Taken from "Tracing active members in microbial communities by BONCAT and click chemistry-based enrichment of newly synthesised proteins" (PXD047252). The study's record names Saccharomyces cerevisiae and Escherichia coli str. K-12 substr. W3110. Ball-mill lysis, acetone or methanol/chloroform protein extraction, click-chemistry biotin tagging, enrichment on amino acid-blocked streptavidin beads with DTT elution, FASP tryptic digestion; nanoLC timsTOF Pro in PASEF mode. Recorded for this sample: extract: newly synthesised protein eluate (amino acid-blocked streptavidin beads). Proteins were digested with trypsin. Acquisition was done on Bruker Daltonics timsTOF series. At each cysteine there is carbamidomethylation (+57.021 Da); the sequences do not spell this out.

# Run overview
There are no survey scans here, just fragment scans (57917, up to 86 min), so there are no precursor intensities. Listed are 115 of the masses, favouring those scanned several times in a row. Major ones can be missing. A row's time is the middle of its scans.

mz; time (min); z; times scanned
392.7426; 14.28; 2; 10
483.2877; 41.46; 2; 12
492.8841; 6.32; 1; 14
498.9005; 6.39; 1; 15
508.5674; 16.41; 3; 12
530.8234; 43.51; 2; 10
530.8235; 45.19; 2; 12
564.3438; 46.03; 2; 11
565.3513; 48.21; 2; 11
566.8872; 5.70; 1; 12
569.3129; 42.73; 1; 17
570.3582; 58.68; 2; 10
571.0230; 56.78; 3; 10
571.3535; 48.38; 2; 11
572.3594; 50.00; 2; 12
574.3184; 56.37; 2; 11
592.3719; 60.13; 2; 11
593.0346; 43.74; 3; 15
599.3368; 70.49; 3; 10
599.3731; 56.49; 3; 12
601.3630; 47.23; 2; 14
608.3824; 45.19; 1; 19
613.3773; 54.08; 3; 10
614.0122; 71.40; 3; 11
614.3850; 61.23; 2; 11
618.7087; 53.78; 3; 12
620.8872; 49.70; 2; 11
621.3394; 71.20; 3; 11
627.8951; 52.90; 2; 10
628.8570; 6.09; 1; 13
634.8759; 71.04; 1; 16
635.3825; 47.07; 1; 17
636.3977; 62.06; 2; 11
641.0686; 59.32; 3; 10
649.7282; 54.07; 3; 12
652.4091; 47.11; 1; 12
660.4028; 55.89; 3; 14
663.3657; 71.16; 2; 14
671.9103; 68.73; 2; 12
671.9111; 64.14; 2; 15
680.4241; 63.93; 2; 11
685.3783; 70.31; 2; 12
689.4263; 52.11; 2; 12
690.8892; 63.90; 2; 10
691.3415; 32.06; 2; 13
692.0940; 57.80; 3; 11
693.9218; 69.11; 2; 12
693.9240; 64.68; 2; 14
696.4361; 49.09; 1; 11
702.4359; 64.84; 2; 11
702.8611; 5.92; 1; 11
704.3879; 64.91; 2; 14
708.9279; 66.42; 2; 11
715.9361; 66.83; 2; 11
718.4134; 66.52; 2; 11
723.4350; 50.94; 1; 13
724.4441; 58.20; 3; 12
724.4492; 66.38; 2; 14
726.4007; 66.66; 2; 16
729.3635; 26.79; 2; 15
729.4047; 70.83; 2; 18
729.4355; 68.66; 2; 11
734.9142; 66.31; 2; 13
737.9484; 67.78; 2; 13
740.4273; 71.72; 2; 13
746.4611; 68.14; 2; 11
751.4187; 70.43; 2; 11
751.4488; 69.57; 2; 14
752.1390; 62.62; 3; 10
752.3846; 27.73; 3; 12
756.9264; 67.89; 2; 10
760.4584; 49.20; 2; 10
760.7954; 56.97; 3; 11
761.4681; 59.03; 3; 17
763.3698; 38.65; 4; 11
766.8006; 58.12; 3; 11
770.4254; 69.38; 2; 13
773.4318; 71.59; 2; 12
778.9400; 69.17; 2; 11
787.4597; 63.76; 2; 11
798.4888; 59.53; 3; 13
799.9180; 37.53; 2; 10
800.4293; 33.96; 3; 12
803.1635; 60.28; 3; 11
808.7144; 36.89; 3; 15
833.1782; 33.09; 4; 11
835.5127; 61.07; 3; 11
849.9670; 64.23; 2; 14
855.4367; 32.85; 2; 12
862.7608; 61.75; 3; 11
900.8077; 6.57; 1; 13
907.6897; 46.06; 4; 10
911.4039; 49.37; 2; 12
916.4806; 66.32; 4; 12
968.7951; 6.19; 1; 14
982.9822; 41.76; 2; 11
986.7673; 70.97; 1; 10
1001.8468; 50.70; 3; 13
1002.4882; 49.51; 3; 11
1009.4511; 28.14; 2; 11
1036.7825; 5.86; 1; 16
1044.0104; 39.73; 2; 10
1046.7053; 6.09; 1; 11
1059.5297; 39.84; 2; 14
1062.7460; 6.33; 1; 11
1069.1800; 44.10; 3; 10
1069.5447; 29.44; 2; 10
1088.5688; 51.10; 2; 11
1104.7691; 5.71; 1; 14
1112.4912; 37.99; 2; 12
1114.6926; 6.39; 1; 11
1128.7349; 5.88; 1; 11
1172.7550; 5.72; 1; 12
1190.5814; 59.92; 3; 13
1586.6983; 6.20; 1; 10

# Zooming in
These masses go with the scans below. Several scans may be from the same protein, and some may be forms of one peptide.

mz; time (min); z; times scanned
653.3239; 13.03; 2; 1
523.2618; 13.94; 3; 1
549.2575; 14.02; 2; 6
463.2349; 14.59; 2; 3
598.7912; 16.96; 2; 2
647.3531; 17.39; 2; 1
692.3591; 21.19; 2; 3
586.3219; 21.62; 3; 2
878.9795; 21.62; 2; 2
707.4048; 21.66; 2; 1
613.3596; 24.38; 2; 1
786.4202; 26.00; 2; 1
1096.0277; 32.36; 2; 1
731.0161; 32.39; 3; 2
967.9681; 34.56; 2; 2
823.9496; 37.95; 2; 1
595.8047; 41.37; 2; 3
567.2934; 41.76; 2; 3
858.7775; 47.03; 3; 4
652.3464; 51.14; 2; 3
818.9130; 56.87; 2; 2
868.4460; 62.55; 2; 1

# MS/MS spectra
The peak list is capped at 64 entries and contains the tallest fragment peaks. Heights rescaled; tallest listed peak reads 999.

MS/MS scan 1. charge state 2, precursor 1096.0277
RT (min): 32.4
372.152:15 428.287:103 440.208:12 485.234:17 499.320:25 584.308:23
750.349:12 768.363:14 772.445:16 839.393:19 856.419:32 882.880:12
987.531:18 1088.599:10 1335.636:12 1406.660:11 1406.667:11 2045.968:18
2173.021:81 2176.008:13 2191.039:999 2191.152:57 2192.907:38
Marked peaks: 372.15 is b4, 428.29 is y4, 485.23 is b5, 499.32 is y5, 584.31 is b6, 768.36 is b8-NH3, 772.45 is y7, 839.39 is b9-NH3, 856.42 is b9, 987.53 is y9, 1335.64 is y12, 1406.67 is y13, 2045.97 is y19-NH3, 2191.04 is parent
Interpretation: AGQDIVSNASCTTNCLAPLAK
Confidence: probable, 90%

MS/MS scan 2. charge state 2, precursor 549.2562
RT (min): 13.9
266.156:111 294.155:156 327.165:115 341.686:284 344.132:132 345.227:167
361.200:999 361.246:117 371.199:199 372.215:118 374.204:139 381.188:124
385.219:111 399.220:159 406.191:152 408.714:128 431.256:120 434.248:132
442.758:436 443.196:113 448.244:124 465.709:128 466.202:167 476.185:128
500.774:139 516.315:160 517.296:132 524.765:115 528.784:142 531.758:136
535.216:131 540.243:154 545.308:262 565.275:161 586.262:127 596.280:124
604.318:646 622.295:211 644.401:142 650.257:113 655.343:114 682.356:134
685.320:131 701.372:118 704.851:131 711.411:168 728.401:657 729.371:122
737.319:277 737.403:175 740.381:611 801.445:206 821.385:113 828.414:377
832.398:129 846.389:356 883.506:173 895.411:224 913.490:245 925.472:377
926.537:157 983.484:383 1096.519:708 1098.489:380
Marked peaks: 294.16 is y4-NH3^2, 361.20 is y2, 371.20 is y5^2, 381.19 is int HKD, 406.19 is y6-NH3^2, 476.19 is b5-H2O, 565.28 is int PSHKD, 604.32 is y4, 622.30 is b6, 737.32 is b7, 828.41 is y6, 925.47 is y7
Interpretation: DGPSHKDWR
Confidence: secure, 99%

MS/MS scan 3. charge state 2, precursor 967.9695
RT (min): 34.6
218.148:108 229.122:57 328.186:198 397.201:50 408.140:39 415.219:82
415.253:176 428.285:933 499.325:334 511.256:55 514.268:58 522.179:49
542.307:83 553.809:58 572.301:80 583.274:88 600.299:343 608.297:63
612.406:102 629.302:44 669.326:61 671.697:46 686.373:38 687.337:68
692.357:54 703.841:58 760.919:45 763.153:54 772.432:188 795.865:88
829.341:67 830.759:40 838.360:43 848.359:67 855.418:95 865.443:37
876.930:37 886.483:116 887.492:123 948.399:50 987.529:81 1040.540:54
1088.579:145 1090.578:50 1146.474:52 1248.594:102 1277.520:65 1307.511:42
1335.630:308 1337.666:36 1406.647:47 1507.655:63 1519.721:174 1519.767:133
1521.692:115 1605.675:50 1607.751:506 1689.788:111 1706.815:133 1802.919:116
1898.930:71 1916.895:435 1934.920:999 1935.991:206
Against scan 1, this peptide measures about 256.12 Da lighter. Shared peaks include that scan's y4, y5, y7, y9 and y12. Shifted by that mass: that scan's b5 to 229.12 (b2 here), b6 to 328.19 (b3 here), b9 to 600.30 (b6 here).
Marked peaks: 218.15 is y2, 229.12 is b2, 328.19 is b3, 397.20 is b4-H2O, 415.22 is b4, 428.29 is y4, 499.33 is y5, 511.26 is b5-H2O, 572.30 is a6, 583.27 is b6-NH3, 600.30 is b6, 612.41 is y6, 669.33 is b7-H2O, 687.34 is b7, 703.84 is y13^2, 772.43 is y7, 795.87 is y15-NH3^2, 829.34 is b8-H2O, 886.48 is y8, 887.49 is y8 isotope, 948.40 is b9, 987.53 is y9, 1088.58 is y10, 1146.47 is b11-NH3, 1248.59 is y11, 1335.63 is y12, 1507.66 is b14, 1607.75 is y15, 1689.79 is y16-NH3, 1706.82 is y16, 1934.92 is parent
Interpretation: DIVSNASCTTNCLAPLAK
Confidence: secure, 99%

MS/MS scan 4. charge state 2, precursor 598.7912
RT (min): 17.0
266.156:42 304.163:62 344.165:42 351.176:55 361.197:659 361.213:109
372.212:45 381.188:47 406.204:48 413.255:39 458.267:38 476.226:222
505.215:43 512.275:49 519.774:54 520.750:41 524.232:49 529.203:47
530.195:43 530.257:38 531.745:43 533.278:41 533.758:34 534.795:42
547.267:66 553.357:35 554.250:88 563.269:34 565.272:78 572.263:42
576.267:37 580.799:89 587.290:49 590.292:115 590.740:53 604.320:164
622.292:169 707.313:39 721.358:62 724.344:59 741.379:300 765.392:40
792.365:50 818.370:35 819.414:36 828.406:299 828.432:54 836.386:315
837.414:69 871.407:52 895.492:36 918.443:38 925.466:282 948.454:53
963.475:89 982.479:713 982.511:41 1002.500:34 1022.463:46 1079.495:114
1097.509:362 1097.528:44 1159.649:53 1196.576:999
Against scan 2, the neutral mass is about 99.07 Da heavier. Shared peaks include that scan's y2, y4, y6 and y7. Shifted by that mass: scan 2's b6 to 721.36 (b7 here), b7 to 836.39 (b8 here).
Marked peaks: 361.20 is y2, 381.19 is int HKD, 476.23 is y3, 565.27 is int PSHKD, 587.29 is y4-NH3, 604.32 is y4, 721.36 is b7, 724.34 is y5-NH3, 741.38 is y5, 818.37 is b8-H2O, 828.41 is y6, 836.39 is b8, 925.47 is y7, 982.48 is y8, 1022.46 is b9, 1079.50 is y9-H2O, 1097.51 is y9, 1196.58 is parent
Interpretation: VDGPSHKDWR
Confidence: secure, 99%

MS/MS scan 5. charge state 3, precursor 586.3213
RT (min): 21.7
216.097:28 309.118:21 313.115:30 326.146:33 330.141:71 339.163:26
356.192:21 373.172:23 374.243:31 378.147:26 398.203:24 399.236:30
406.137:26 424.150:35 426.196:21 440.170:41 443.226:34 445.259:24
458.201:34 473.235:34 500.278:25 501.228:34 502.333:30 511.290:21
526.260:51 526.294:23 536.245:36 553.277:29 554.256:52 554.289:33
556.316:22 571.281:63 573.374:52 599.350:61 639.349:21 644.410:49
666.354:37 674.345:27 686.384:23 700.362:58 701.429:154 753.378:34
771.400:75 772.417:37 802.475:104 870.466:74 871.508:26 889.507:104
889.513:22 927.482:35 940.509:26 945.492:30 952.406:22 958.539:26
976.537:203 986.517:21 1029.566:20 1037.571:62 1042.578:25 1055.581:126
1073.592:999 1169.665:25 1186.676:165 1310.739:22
Marked peaks: 216.10 is b3, 326.15 is b4-H2O, 330.14 is int SQN, 356.19 is int QNI, 373.17 is int PSST, 374.24 is y4, 443.23 is int SQNI, 445.26 is y10^2, 458.20 is b5, 501.23 is int PSSTGA, 502.33 is y5, 553.28 is b6-H2O, 554.26 is b6-NH3, 571.28 is b6, 573.37 is y6, 644.41 is y7, 666.35 is b7-H2O, 701.43 is y8, 802.48 is y9, 871.51 is y10-H2O, 889.51 is y10, 958.54 is y11-H2O, 976.54 is y11, 1055.58 is y12-H2O, 1073.59 is y12, 1169.67 is y13-NH3, 1186.68 is y13
Interpretation: GASQNIIPSSTGAAKAVGK
Confidence: secure, 99%

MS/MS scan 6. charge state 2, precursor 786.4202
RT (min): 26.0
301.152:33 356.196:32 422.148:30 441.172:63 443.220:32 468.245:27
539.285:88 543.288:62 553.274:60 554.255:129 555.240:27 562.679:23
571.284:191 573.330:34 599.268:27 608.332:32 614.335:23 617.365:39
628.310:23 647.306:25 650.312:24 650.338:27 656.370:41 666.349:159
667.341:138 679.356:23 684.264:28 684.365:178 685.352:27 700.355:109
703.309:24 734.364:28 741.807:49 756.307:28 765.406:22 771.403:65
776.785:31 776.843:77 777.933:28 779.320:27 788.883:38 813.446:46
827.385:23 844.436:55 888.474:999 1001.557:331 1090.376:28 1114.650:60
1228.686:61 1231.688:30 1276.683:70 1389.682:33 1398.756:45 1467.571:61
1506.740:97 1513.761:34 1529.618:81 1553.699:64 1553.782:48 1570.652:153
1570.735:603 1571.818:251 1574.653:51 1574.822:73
Against scan 5, this peptide measures about 185.12 Da lighter. The peaks in common include that scan's b6. Moved by the same mass: that scan's y9 to 617.37 (y7 here), y12 to 888.47 (y10 here), y13 to 1001.56 (y11 here).
Marked peaks: 301.15 is int TGAA, 441.17 is b5-NH3, 543.29 is a6, 553.27 is b6-H2O, 554.26 is b6-NH3, 571.28 is b6, 617.37 is y7, 656.37 is a7, 666.35 is b7-H2O, 667.34 is b7-NH3, 684.37 is b7, 888.47 is y10, 1001.56 is y11, 1114.65 is y12, 1228.69 is y13
Interpretation: GASQNIIPSSTGAAKAV
Confidence: probable, 90%

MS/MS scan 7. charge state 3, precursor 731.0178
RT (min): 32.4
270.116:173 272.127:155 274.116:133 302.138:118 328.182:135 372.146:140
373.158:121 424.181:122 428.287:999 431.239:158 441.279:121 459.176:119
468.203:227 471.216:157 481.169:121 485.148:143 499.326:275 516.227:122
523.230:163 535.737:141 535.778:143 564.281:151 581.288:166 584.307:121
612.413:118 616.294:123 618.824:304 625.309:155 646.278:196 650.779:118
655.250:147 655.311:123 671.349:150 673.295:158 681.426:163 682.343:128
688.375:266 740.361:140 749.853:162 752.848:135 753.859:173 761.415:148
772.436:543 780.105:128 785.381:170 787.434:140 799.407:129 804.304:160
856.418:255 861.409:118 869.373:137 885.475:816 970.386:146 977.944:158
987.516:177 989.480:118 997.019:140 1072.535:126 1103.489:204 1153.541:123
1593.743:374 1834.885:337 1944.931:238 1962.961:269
The same neutral mass as scan 1, in a different charge state and at about the same time. Shared peaks include scan 1's b4, b6, b9, y4, y5, y7 and y9.
Marked peaks: 372.15 is b4, 428.29 is y4, 468.20 is b5-NH3, 499.33 is y5, 535.78 is y10-H2O^2, 584.31 is b6, 612.41 is y6, 616.29 is y11-NH3^2, 772.44 is y7, 785.38 is b8, 856.42 is b9, 987.52 is y9, 1103.49 is b11
Interpretation: AGQDIVSNASCTTNCLAPLAK
Confidence: secure, 99%

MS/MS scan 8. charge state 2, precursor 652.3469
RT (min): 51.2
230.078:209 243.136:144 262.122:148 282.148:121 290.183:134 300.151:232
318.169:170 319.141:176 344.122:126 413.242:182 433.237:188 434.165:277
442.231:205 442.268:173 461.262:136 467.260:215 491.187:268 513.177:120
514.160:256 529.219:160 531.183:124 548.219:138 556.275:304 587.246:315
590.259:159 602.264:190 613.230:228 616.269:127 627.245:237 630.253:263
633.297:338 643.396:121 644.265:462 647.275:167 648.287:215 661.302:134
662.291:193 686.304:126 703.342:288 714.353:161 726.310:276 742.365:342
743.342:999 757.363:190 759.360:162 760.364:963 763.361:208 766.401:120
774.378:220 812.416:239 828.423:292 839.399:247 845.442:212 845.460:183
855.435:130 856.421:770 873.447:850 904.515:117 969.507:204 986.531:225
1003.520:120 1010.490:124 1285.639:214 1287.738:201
Marked peaks: 318.17 is y3, 319.14 is int NFG, 344.12 is int NDN, 413.24 is y4-H2O, 434.17 is int DNFG, 442.23 is b4, 491.19 is int NDNF, 556.28 is b5, 703.34 is b6, 743.34 is b7-NH3, 760.36 is b7, 845.44 is y8-NH3, 855.44 is b8-H2O, 856.42 is b8-NH3, 873.45 is b8, 969.51 is b9-NH3, 986.53 is b9
Interpretation: VINDNFGIIEGL
Confidence: secure, 99%

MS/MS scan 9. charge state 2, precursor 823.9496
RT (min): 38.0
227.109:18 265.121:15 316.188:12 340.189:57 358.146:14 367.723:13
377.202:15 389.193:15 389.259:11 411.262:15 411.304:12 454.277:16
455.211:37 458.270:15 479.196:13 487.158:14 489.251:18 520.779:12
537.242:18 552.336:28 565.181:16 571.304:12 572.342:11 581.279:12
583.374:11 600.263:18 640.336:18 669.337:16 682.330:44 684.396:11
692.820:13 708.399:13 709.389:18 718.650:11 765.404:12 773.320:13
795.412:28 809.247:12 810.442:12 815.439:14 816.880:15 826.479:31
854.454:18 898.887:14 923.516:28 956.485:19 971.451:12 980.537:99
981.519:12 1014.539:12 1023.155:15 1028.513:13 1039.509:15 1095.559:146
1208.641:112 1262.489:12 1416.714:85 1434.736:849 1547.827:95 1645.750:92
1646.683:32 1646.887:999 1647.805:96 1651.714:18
Marked peaks: 455.21 is int PELN(deam), 552.34 is b5, 581.28 is y5, 669.34 is y12^2, 682.33 is y6, 765.40 is y14-H2O^2, 795.41 is y7, 815.44 is parent-NH3^2, 923.52 is y8, 980.54 is y9, 1095.56 is y10, 1208.64 is y11, 1416.71 is y13-H2O, 1434.74 is y13, 1547.83 is y14, 1646.89 is parent
Interpretation: VLPELN(deam)GKLTGMAFR
Confidence: secure, 98%

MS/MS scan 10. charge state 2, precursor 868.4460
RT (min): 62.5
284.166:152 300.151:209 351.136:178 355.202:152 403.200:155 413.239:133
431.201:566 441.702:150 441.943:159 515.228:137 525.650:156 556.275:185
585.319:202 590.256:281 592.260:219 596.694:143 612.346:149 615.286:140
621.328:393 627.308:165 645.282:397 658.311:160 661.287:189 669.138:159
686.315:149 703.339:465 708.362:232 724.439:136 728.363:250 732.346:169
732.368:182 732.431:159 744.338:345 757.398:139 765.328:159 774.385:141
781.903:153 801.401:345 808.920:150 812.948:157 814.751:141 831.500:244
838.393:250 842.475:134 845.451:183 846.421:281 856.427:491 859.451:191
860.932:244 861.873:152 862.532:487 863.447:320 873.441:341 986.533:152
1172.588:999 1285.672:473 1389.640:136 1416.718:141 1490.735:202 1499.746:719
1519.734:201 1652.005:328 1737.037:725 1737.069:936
Against scan 8, the neutral mass is about 432.20 Da heavier. The peaks in common include that scan's b5, b6, b8 and b9.
Marked peaks: 403.20 is int GLMT, 413.24 is int GIIE, 556.28 is b5, 621.33 is y6, 686.32 is b6-NH3, 703.34 is b6, 732.37 is y7-H2O, 845.45 is y8-H2O, 856.43 is b8-NH3, 859.45 is parent-H2O^2, 863.45 is y8, 873.44 is b8, 986.53 is b9, 1172.59 is b11, 1285.67 is b12, 1416.72 is b13, 1499.75 is b14-H2O
Interpretation: VINDNFGIIEGLMTTV
Confidence: secure, 99%

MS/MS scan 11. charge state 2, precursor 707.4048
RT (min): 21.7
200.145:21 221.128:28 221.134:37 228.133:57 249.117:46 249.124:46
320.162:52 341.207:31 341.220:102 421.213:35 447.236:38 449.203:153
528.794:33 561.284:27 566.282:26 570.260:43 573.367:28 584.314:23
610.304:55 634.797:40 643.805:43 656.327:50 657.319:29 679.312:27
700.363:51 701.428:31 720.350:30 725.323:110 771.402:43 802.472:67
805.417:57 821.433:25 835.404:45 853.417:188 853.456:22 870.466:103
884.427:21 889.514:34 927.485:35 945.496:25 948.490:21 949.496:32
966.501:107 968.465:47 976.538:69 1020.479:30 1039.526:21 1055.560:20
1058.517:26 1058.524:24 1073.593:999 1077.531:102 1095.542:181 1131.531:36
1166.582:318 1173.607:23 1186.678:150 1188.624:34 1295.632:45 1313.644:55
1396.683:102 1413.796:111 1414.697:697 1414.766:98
Compared with scan 5, the neutral mass is about 343.15 Da lighter. Recurring here: that scan's y6, y8, y9, y10, y11, y12 and y13. Shifted by that mass: that scan's b6 to 228.13 (b2 here).
Marked peaks: 228.13 is b2, 341.22 is b3, 528.79 is y12-NH3^2, 573.37 is y6, 701.43 is y8, 802.47 is y9, 889.51 is y10, 976.54 is y11, 1073.59 is y12, 1186.68 is y13, 1413.80 is parent
Interpretation: NIIPSSTGAAKAVGK
Confidence: secure, 99%

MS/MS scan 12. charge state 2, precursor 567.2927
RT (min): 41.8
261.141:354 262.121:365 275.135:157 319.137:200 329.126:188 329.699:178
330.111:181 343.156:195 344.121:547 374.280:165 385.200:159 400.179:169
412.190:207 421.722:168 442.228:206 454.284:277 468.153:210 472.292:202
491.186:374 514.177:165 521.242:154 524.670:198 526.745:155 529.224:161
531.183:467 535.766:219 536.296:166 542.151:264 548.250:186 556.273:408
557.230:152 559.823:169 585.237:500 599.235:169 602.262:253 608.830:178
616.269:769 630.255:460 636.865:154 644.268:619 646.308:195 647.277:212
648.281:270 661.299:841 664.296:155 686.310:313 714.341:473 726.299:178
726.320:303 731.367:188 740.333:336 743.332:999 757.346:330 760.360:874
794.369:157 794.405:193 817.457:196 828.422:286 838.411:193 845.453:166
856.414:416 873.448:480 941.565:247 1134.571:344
Relative to scan 8, this peptide measures about 170.11 Da lighter. The peaks in common include scan 8's b4, b5, b7 and b8.
Marked peaks: 261.14 is y2, 319.14 is int NFG, 344.12 is int NDN, 442.23 is b4, 491.19 is int NDNF, 556.27 is b5, 686.31 is b6-NH3, 743.33 is b7-NH3, 760.36 is b7, 845.45 is a8, 856.41 is b8-NH3, 873.45 is b8
Interpretation: VINDNFGIIE
Confidence: favoured, 65%
Other candidates: anything else (outside chance, 35%)

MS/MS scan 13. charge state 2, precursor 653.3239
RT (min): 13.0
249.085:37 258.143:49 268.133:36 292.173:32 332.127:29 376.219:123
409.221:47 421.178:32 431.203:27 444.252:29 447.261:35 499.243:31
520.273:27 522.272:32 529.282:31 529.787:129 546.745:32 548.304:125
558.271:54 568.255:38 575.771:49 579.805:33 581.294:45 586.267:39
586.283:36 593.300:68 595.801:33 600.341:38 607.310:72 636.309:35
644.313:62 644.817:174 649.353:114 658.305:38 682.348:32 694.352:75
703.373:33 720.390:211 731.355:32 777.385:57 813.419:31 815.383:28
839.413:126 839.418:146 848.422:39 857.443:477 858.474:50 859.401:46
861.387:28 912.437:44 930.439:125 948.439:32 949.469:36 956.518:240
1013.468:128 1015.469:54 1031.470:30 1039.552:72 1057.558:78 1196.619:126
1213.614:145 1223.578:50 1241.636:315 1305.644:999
Marked peaks: 249.09 is b2, 258.14 is y2-NH3, 332.13 is b3-H2O, 376.22 is y3, 409.22 is int TVHA, 431.20 is b4-H2O, 447.26 is y4, 520.27 is y10-H2O^2, 529.28 is y10^2, 548.30 is y5, 558.27 is a5, 568.26 is b5-H2O, 579.81 is y11^2, 586.27 is b5, 593.30 is b6-CH4SO, 644.31 is parent-H2O^2, 644.82 is parent-NH3^2, 649.35 is y6, 694.35 is b7-CH4SO, 703.37 is y7-NH3, 720.39 is y7, 857.44 is y8, 859.40 is b8, 912.44 is b9-H2O, 930.44 is b9, 956.52 is y9, 1013.47 is b10-H2O, 1031.47 is b10, 1039.55 is y10-H2O, 1057.56 is y10, 1305.64 is parent
Interpretation: M(ox)TTVHATTATQK
Confidence: secure, 99%

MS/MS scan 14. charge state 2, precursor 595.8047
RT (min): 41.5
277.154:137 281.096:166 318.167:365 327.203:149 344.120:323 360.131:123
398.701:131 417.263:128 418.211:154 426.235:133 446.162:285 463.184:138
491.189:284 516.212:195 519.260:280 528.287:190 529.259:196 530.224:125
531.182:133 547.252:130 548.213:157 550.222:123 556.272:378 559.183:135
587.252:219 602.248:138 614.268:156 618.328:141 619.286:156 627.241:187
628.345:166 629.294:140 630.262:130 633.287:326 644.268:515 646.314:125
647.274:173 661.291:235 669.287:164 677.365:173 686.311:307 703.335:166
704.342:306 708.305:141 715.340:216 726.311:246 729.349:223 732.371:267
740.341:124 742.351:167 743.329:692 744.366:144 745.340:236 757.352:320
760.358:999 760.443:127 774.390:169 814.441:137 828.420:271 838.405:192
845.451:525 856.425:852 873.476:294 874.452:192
Relative to scan 8, this peptide measures about 113.08 Da lighter. Recurring here: that scan's b5, b6 and b7.
Marked peaks: 318.17 is y3, 327.20 is b3, 344.12 is int NDN, 491.19 is int NDNF, 556.27 is b5, 686.31 is b6-NH3, 703.34 is b6, 732.37 is y7-NH3, 742.35 is b7-H2O, 743.33 is b7-NH3, 760.36 is b7, 856.43 is b8-NH3
Interpretation: VINDNFGIIEG
Confidence: secure, 98%

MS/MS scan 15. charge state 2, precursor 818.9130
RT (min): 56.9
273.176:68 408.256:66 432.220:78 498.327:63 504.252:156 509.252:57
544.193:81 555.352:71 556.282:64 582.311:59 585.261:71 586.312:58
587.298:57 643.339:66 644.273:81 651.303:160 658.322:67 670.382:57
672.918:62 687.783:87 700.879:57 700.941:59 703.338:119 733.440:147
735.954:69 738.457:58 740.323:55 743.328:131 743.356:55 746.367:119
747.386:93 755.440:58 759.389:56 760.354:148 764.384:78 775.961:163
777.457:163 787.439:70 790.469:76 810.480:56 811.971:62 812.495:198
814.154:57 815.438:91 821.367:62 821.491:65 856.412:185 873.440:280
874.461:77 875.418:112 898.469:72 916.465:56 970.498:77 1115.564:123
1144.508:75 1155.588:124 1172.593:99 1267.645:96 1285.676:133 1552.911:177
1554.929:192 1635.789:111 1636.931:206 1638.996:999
Relative to scan 10, this peptide measures about 99.07 Da lighter. Shared peaks include scan 10's b5, b6, b8, b11 and b12. Shifted by that mass: scan 10's y8 to 764.38 (y7 here).
Marked peaks: 432.22 is int NFGI, 504.25 is y5-H2O, 556.28 is b5, 651.30 is y6, 703.34 is b6, 743.33 is b7-NH3, 746.37 is y7-H2O, 760.35 is b7, 764.38 is y7, 856.41 is b8-NH3, 873.44 is b8, 916.47 is y9-H2O, 1115.56 is b10, 1155.59 is b11-NH3, 1172.59 is b11, 1267.65 is b12-H2O, 1285.68 is b12
Interpretation: VINDNFGIIEGLMTT
Confidence: secure, 99%

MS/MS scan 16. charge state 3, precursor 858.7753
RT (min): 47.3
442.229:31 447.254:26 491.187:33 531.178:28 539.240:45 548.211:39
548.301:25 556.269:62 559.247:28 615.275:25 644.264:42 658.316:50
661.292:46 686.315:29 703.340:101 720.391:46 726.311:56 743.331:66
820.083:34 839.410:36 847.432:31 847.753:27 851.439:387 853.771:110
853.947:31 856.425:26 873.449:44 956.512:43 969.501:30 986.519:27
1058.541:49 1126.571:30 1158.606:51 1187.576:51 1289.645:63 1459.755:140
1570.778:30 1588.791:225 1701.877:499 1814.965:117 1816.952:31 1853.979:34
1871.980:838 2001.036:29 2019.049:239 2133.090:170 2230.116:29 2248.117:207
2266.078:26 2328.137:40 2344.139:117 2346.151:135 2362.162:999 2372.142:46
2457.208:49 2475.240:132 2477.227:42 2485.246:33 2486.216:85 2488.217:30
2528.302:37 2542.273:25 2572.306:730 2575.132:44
Relative to scan 10, the neutral mass is about 838.43 Da heavier. Shared peaks include scan 10's b5, b6, b8 and b9. Shifted by that mass: scan 10's y6 to 1459.76 (y14 here), y8 to 1701.88 (y16 here).
Marked peaks: 442.23 is b4, 447.25 is y4, 491.19 is int NDNF, 539.24 is b5-NH3, 548.30 is y5, 556.27 is b5, 686.32 is b6-NH3, 703.34 is b6, 720.39 is y7, 743.33 is b7-NH3, 851.44 is y16^2, 873.45 is b8, 956.51 is y9, 969.50 is b9-NH3, 986.52 is b9, 1058.54 is y20-NH3^2, 1158.61 is y11, 1289.65 is y12, 1459.76 is y14, 1570.78 is y15-H2O, 1588.79 is y15, 1701.88 is y16, 1814.97 is y17, 1853.98 is y18-H2O, 1871.98 is y18, 2001.04 is y19-H2O, 2019.05 is y19, 2133.09 is y20, 2230.12 is y21-H2O, 2248.12 is y21, 2344.14 is y22-H2O, 2362.16 is y22, 2475.24 is y23
Interpretation: VINDNFGIIEGLMTTVHATTATQK
Confidence: secure, 99%

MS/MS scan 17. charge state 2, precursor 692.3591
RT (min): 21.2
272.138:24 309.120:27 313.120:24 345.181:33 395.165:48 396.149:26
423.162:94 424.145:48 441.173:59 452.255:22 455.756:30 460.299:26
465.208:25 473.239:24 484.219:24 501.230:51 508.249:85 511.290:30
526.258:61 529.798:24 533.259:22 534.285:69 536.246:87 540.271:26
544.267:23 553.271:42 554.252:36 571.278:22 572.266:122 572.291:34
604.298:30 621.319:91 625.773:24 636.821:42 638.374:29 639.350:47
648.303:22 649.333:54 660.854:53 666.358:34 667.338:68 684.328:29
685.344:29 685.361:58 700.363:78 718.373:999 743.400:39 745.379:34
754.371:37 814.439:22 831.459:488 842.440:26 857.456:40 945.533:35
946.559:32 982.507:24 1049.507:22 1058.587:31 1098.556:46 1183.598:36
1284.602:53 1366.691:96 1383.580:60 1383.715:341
Marked peaks: 309.12 is b4-NH3, 423.16 is b5-NH3, 501.23 is int PSSTGA, 529.80 is y11^2, 534.29 is y6, 536.25 is b6-NH3, 553.27 is b6, 604.30 is y7-NH3, 621.32 is y7, 649.33 is b7-NH3, 666.36 is b7, 700.36 is y8-H2O, 718.37 is y8, 814.44 is y9-NH3, 831.46 is y9, 1058.59 is y11, 1383.72 is parent
Interpretation: GAS(-h2o)QNIIPSSTGAAK
Confidence: outside chance, 35%
Other candidates: anything else (favoured, 65%)

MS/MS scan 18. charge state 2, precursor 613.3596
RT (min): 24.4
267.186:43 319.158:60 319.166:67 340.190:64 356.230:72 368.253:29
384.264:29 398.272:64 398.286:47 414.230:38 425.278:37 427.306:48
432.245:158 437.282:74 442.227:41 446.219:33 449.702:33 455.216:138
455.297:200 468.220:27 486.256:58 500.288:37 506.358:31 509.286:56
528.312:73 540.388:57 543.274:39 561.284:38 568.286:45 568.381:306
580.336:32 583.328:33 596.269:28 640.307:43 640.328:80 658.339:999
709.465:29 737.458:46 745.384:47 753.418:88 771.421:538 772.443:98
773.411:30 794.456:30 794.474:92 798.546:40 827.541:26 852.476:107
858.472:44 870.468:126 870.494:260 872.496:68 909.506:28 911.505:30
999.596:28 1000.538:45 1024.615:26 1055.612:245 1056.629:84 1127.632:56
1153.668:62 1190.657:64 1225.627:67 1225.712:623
Marked peaks: 319.16 is y3, 356.23 is b4, 432.25 is y4, 437.28 is b5-H2O, 455.22 is int PELN(deam), 455.30 is b5, 528.31 is y10^2, 540.39 is a6, 543.27 is y5-H2O, 561.28 is y5, 568.38 is b6, 640.33 is y6-H2O, 658.34 is y6, 753.42 is y7-H2O, 771.42 is y7, 794.47 is b8, 852.48 is y8-H2O, 870.49 is y8, 1055.61 is y10, 1225.71 is parent
Interpretation: AVGKVLPELN(deam)GK
Confidence: probable, 85%
Other candidates: anything else (outside chance, 15%)

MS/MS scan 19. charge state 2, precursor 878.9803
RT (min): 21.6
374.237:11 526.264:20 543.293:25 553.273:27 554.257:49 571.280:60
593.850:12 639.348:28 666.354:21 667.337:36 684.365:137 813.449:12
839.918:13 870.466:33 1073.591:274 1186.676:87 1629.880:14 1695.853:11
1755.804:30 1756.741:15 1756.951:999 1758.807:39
The same neutral mass as scan 5, at another charge and at about the same time. Shared peaks include scan 5's b6, y4, y12 and y13.
Marked peaks: 374.24 is y4, 553.27 is b6-H2O, 554.26 is b6-NH3, 571.28 is b6, 666.35 is b7-H2O, 667.34 is b7-NH3, 684.37 is b7, 870.47 is parent-NH3^2, 1073.59 is y12, 1186.68 is y13, 1756.95 is parent
Interpretation: GASQNIIPSSTGAAKAVGK
Confidence: uncertain, 60%
Other candidates: anything else (uncertain, 40%)

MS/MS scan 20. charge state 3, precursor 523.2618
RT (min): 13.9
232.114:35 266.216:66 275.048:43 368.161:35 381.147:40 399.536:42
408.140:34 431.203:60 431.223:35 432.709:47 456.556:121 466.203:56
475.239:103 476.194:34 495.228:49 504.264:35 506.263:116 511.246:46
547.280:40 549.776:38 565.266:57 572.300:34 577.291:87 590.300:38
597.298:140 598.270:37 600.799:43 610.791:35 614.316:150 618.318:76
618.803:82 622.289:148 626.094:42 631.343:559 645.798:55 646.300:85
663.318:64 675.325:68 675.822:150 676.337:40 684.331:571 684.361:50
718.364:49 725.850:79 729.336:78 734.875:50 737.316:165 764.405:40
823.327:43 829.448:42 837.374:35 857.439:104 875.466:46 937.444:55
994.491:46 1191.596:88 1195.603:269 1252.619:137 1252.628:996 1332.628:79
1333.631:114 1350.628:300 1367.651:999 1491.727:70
Marked peaks: 456.56 is y12^3, 506.26 is y8^2, 549.78 is y9^2, 614.32 is y5-NH3, 631.34 is y5, 675.33 is y12-H2O^2, 675.82 is y12-NH3^2, 684.33 is y12^2, 729.34 is y6-NH3, 857.44 is y7-NH3, 937.44 is b9, 994.49 is y8-NH3, 1195.60 is y10, 1252.63 is y11, 1350.63 is y12-NH3, 1367.65 is y12
Interpretation: TVDGPSHKDWRGGR
Confidence: probable, 90%

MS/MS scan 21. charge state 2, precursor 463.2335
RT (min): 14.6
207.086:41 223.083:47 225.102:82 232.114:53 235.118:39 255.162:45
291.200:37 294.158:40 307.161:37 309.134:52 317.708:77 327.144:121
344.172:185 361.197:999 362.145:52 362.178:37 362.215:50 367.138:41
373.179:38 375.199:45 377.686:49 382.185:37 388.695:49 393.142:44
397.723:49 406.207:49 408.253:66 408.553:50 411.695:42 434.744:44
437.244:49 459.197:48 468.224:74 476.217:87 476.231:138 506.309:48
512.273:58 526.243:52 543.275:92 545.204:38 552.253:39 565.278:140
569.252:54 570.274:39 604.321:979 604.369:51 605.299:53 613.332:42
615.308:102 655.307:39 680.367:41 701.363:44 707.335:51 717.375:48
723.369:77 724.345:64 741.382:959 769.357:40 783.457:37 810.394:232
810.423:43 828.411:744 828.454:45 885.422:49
Compared with scan 2, this peptide measures about 172.05 Da lighter. Shared peaks include that scan's y2, y4 and y6. Moved by the same mass: that scan's b7 to 565.28 (b5 here).
Marked peaks: 294.16 is a3, 344.17 is y2-NH3, 361.20 is y2, 459.20 is y3-NH3, 468.22 is int SHKD, 476.23 is y3, 565.28 is b5, 604.32 is y4, 723.37 is y5-H2O, 724.35 is y5-NH3, 741.38 is y5, 810.39 is y6-H2O, 828.41 is y6
Interpretation: PSHKDWR
Confidence: secure, 99%

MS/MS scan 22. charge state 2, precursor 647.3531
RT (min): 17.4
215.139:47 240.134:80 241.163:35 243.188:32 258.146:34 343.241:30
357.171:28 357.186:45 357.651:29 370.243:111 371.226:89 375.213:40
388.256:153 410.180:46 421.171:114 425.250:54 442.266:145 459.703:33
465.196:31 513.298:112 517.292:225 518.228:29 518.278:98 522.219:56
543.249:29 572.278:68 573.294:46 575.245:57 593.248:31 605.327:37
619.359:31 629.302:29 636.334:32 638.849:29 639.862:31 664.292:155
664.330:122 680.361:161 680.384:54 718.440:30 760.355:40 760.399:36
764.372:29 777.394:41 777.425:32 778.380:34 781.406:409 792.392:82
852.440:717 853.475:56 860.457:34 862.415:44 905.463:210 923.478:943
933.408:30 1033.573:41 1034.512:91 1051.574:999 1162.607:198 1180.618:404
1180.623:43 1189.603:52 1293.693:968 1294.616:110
Marked peaks: 215.14 is a2, 240.13 is int EK-H2O, 258.15 is int EK, 370.24 is y3-H2O, 371.23 is b3, 388.26 is y3, 421.17 is int YEQ, 442.27 is b4, 465.20 is int ATYE, 513.30 is b5, 517.29 is y4, 522.22 is int TYEQ, 638.85 is parent-NH3^2, 680.36 is y5, 760.40 is b7-NH3, 764.37 is y6-NH3, 777.43 is b7, 781.41 is y6, 852.44 is y7, 905.46 is y8-H2O, 923.48 is y8, 1033.57 is y9-H2O, 1034.51 is b9, 1051.57 is y9, 1162.61 is y10-H2O, 1180.62 is y10, 1293.69 is parent
Interpretation: LEKAATYEQIK
Confidence: secure, 99%

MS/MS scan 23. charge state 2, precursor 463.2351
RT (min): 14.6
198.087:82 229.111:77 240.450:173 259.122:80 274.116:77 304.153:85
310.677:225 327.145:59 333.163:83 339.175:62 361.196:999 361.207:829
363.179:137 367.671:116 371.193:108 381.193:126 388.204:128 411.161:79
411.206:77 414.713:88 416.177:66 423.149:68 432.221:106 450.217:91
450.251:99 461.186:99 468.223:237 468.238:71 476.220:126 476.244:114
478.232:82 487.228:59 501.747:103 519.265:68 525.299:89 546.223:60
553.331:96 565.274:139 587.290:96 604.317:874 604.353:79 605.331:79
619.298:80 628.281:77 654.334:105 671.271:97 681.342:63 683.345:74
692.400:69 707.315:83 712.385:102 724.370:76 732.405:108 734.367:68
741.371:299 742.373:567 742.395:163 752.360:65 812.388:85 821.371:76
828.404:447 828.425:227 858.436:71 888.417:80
Same precursor as scan 21 and at about the same time. Shared peaks include that scan's b5, y2, y3, y4, y5 and y6.
Marked peaks: 361.20 is y2, 367.67 is b6-NH3^2, 371.19 is y5^2, 414.71 is y6^2, 450.25 is b4, 476.22 is y3, 565.27 is b5, 587.29 is y4-NH3, 604.32 is y4, 741.37 is y5, 828.40 is y6
Interpretation: PSHKDWR
Confidence: secure, 98%

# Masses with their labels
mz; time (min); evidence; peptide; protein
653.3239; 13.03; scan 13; M(ox)TTVHATTATQK; gapA
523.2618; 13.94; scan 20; TVDGPSHKDWRGGR; gapA (or a close relative)
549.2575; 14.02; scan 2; DGPSHKDWR; gapA (or a close relative)
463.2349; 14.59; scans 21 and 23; PSHKDWR; gapA (or a close relative)
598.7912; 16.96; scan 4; VDGPSHKDWR; gapA (or a close relative)
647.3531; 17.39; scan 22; LEKAATYEQIK; gapA
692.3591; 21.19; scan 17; GAS(-h2o)QNIIPSSTGAAK (only a guess); gapA, if the peptide is right
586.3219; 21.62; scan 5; GASQNIIPSSTGAAKAVGK; gapA
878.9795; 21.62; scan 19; GASQNIIPSSTGAAKAVGK (uncertain); gapA, if the peptide is right
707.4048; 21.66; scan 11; NIIPSSTGAAKAVGK; gapA (or a close relative)
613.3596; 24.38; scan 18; AVGKVLPELN(deam)GK; gapA
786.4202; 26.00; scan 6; GASQNIIPSSTGAAKAV; gapA
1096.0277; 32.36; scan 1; AGQDIVSNASCTTNCLAPLAK; gapA
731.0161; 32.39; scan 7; AGQDIVSNASCTTNCLAPLAK; gapA
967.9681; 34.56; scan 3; DIVSNASCTTNCLAPLAK; gapA
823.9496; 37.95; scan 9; VLPELN(deam)GKLTGMAFR; gapA
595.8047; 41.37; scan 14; VINDNFGIIEG; gapA
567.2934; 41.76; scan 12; VINDNFGIIE (uncertain); gapA, if the peptide is right
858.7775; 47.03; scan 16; VINDNFGIIEGLMTTVHATTATQK; gapA
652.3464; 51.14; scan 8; VINDNFGIIEGL; gapA
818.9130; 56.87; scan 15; VINDNFGIIEGLMTT; gapA
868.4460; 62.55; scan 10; VINDNFGIIEGLMTTV; gapA

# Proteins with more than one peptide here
- Scans 1, 2, 3, 4, 5, 6, 7, 8, 9, 10, 11, 13, 14, 15, 16, 18, 20, 21, 22 and 23: 18 peptides of Glyceraldehyde-3-phosphate dehydrogenase A (gapA, P0A9B4). These scans cover residues 140-232 and 247-257 of its 331 residues. 5 of the peptides could also come from a close relative. Scans 12, 17 and 19 may belong here too.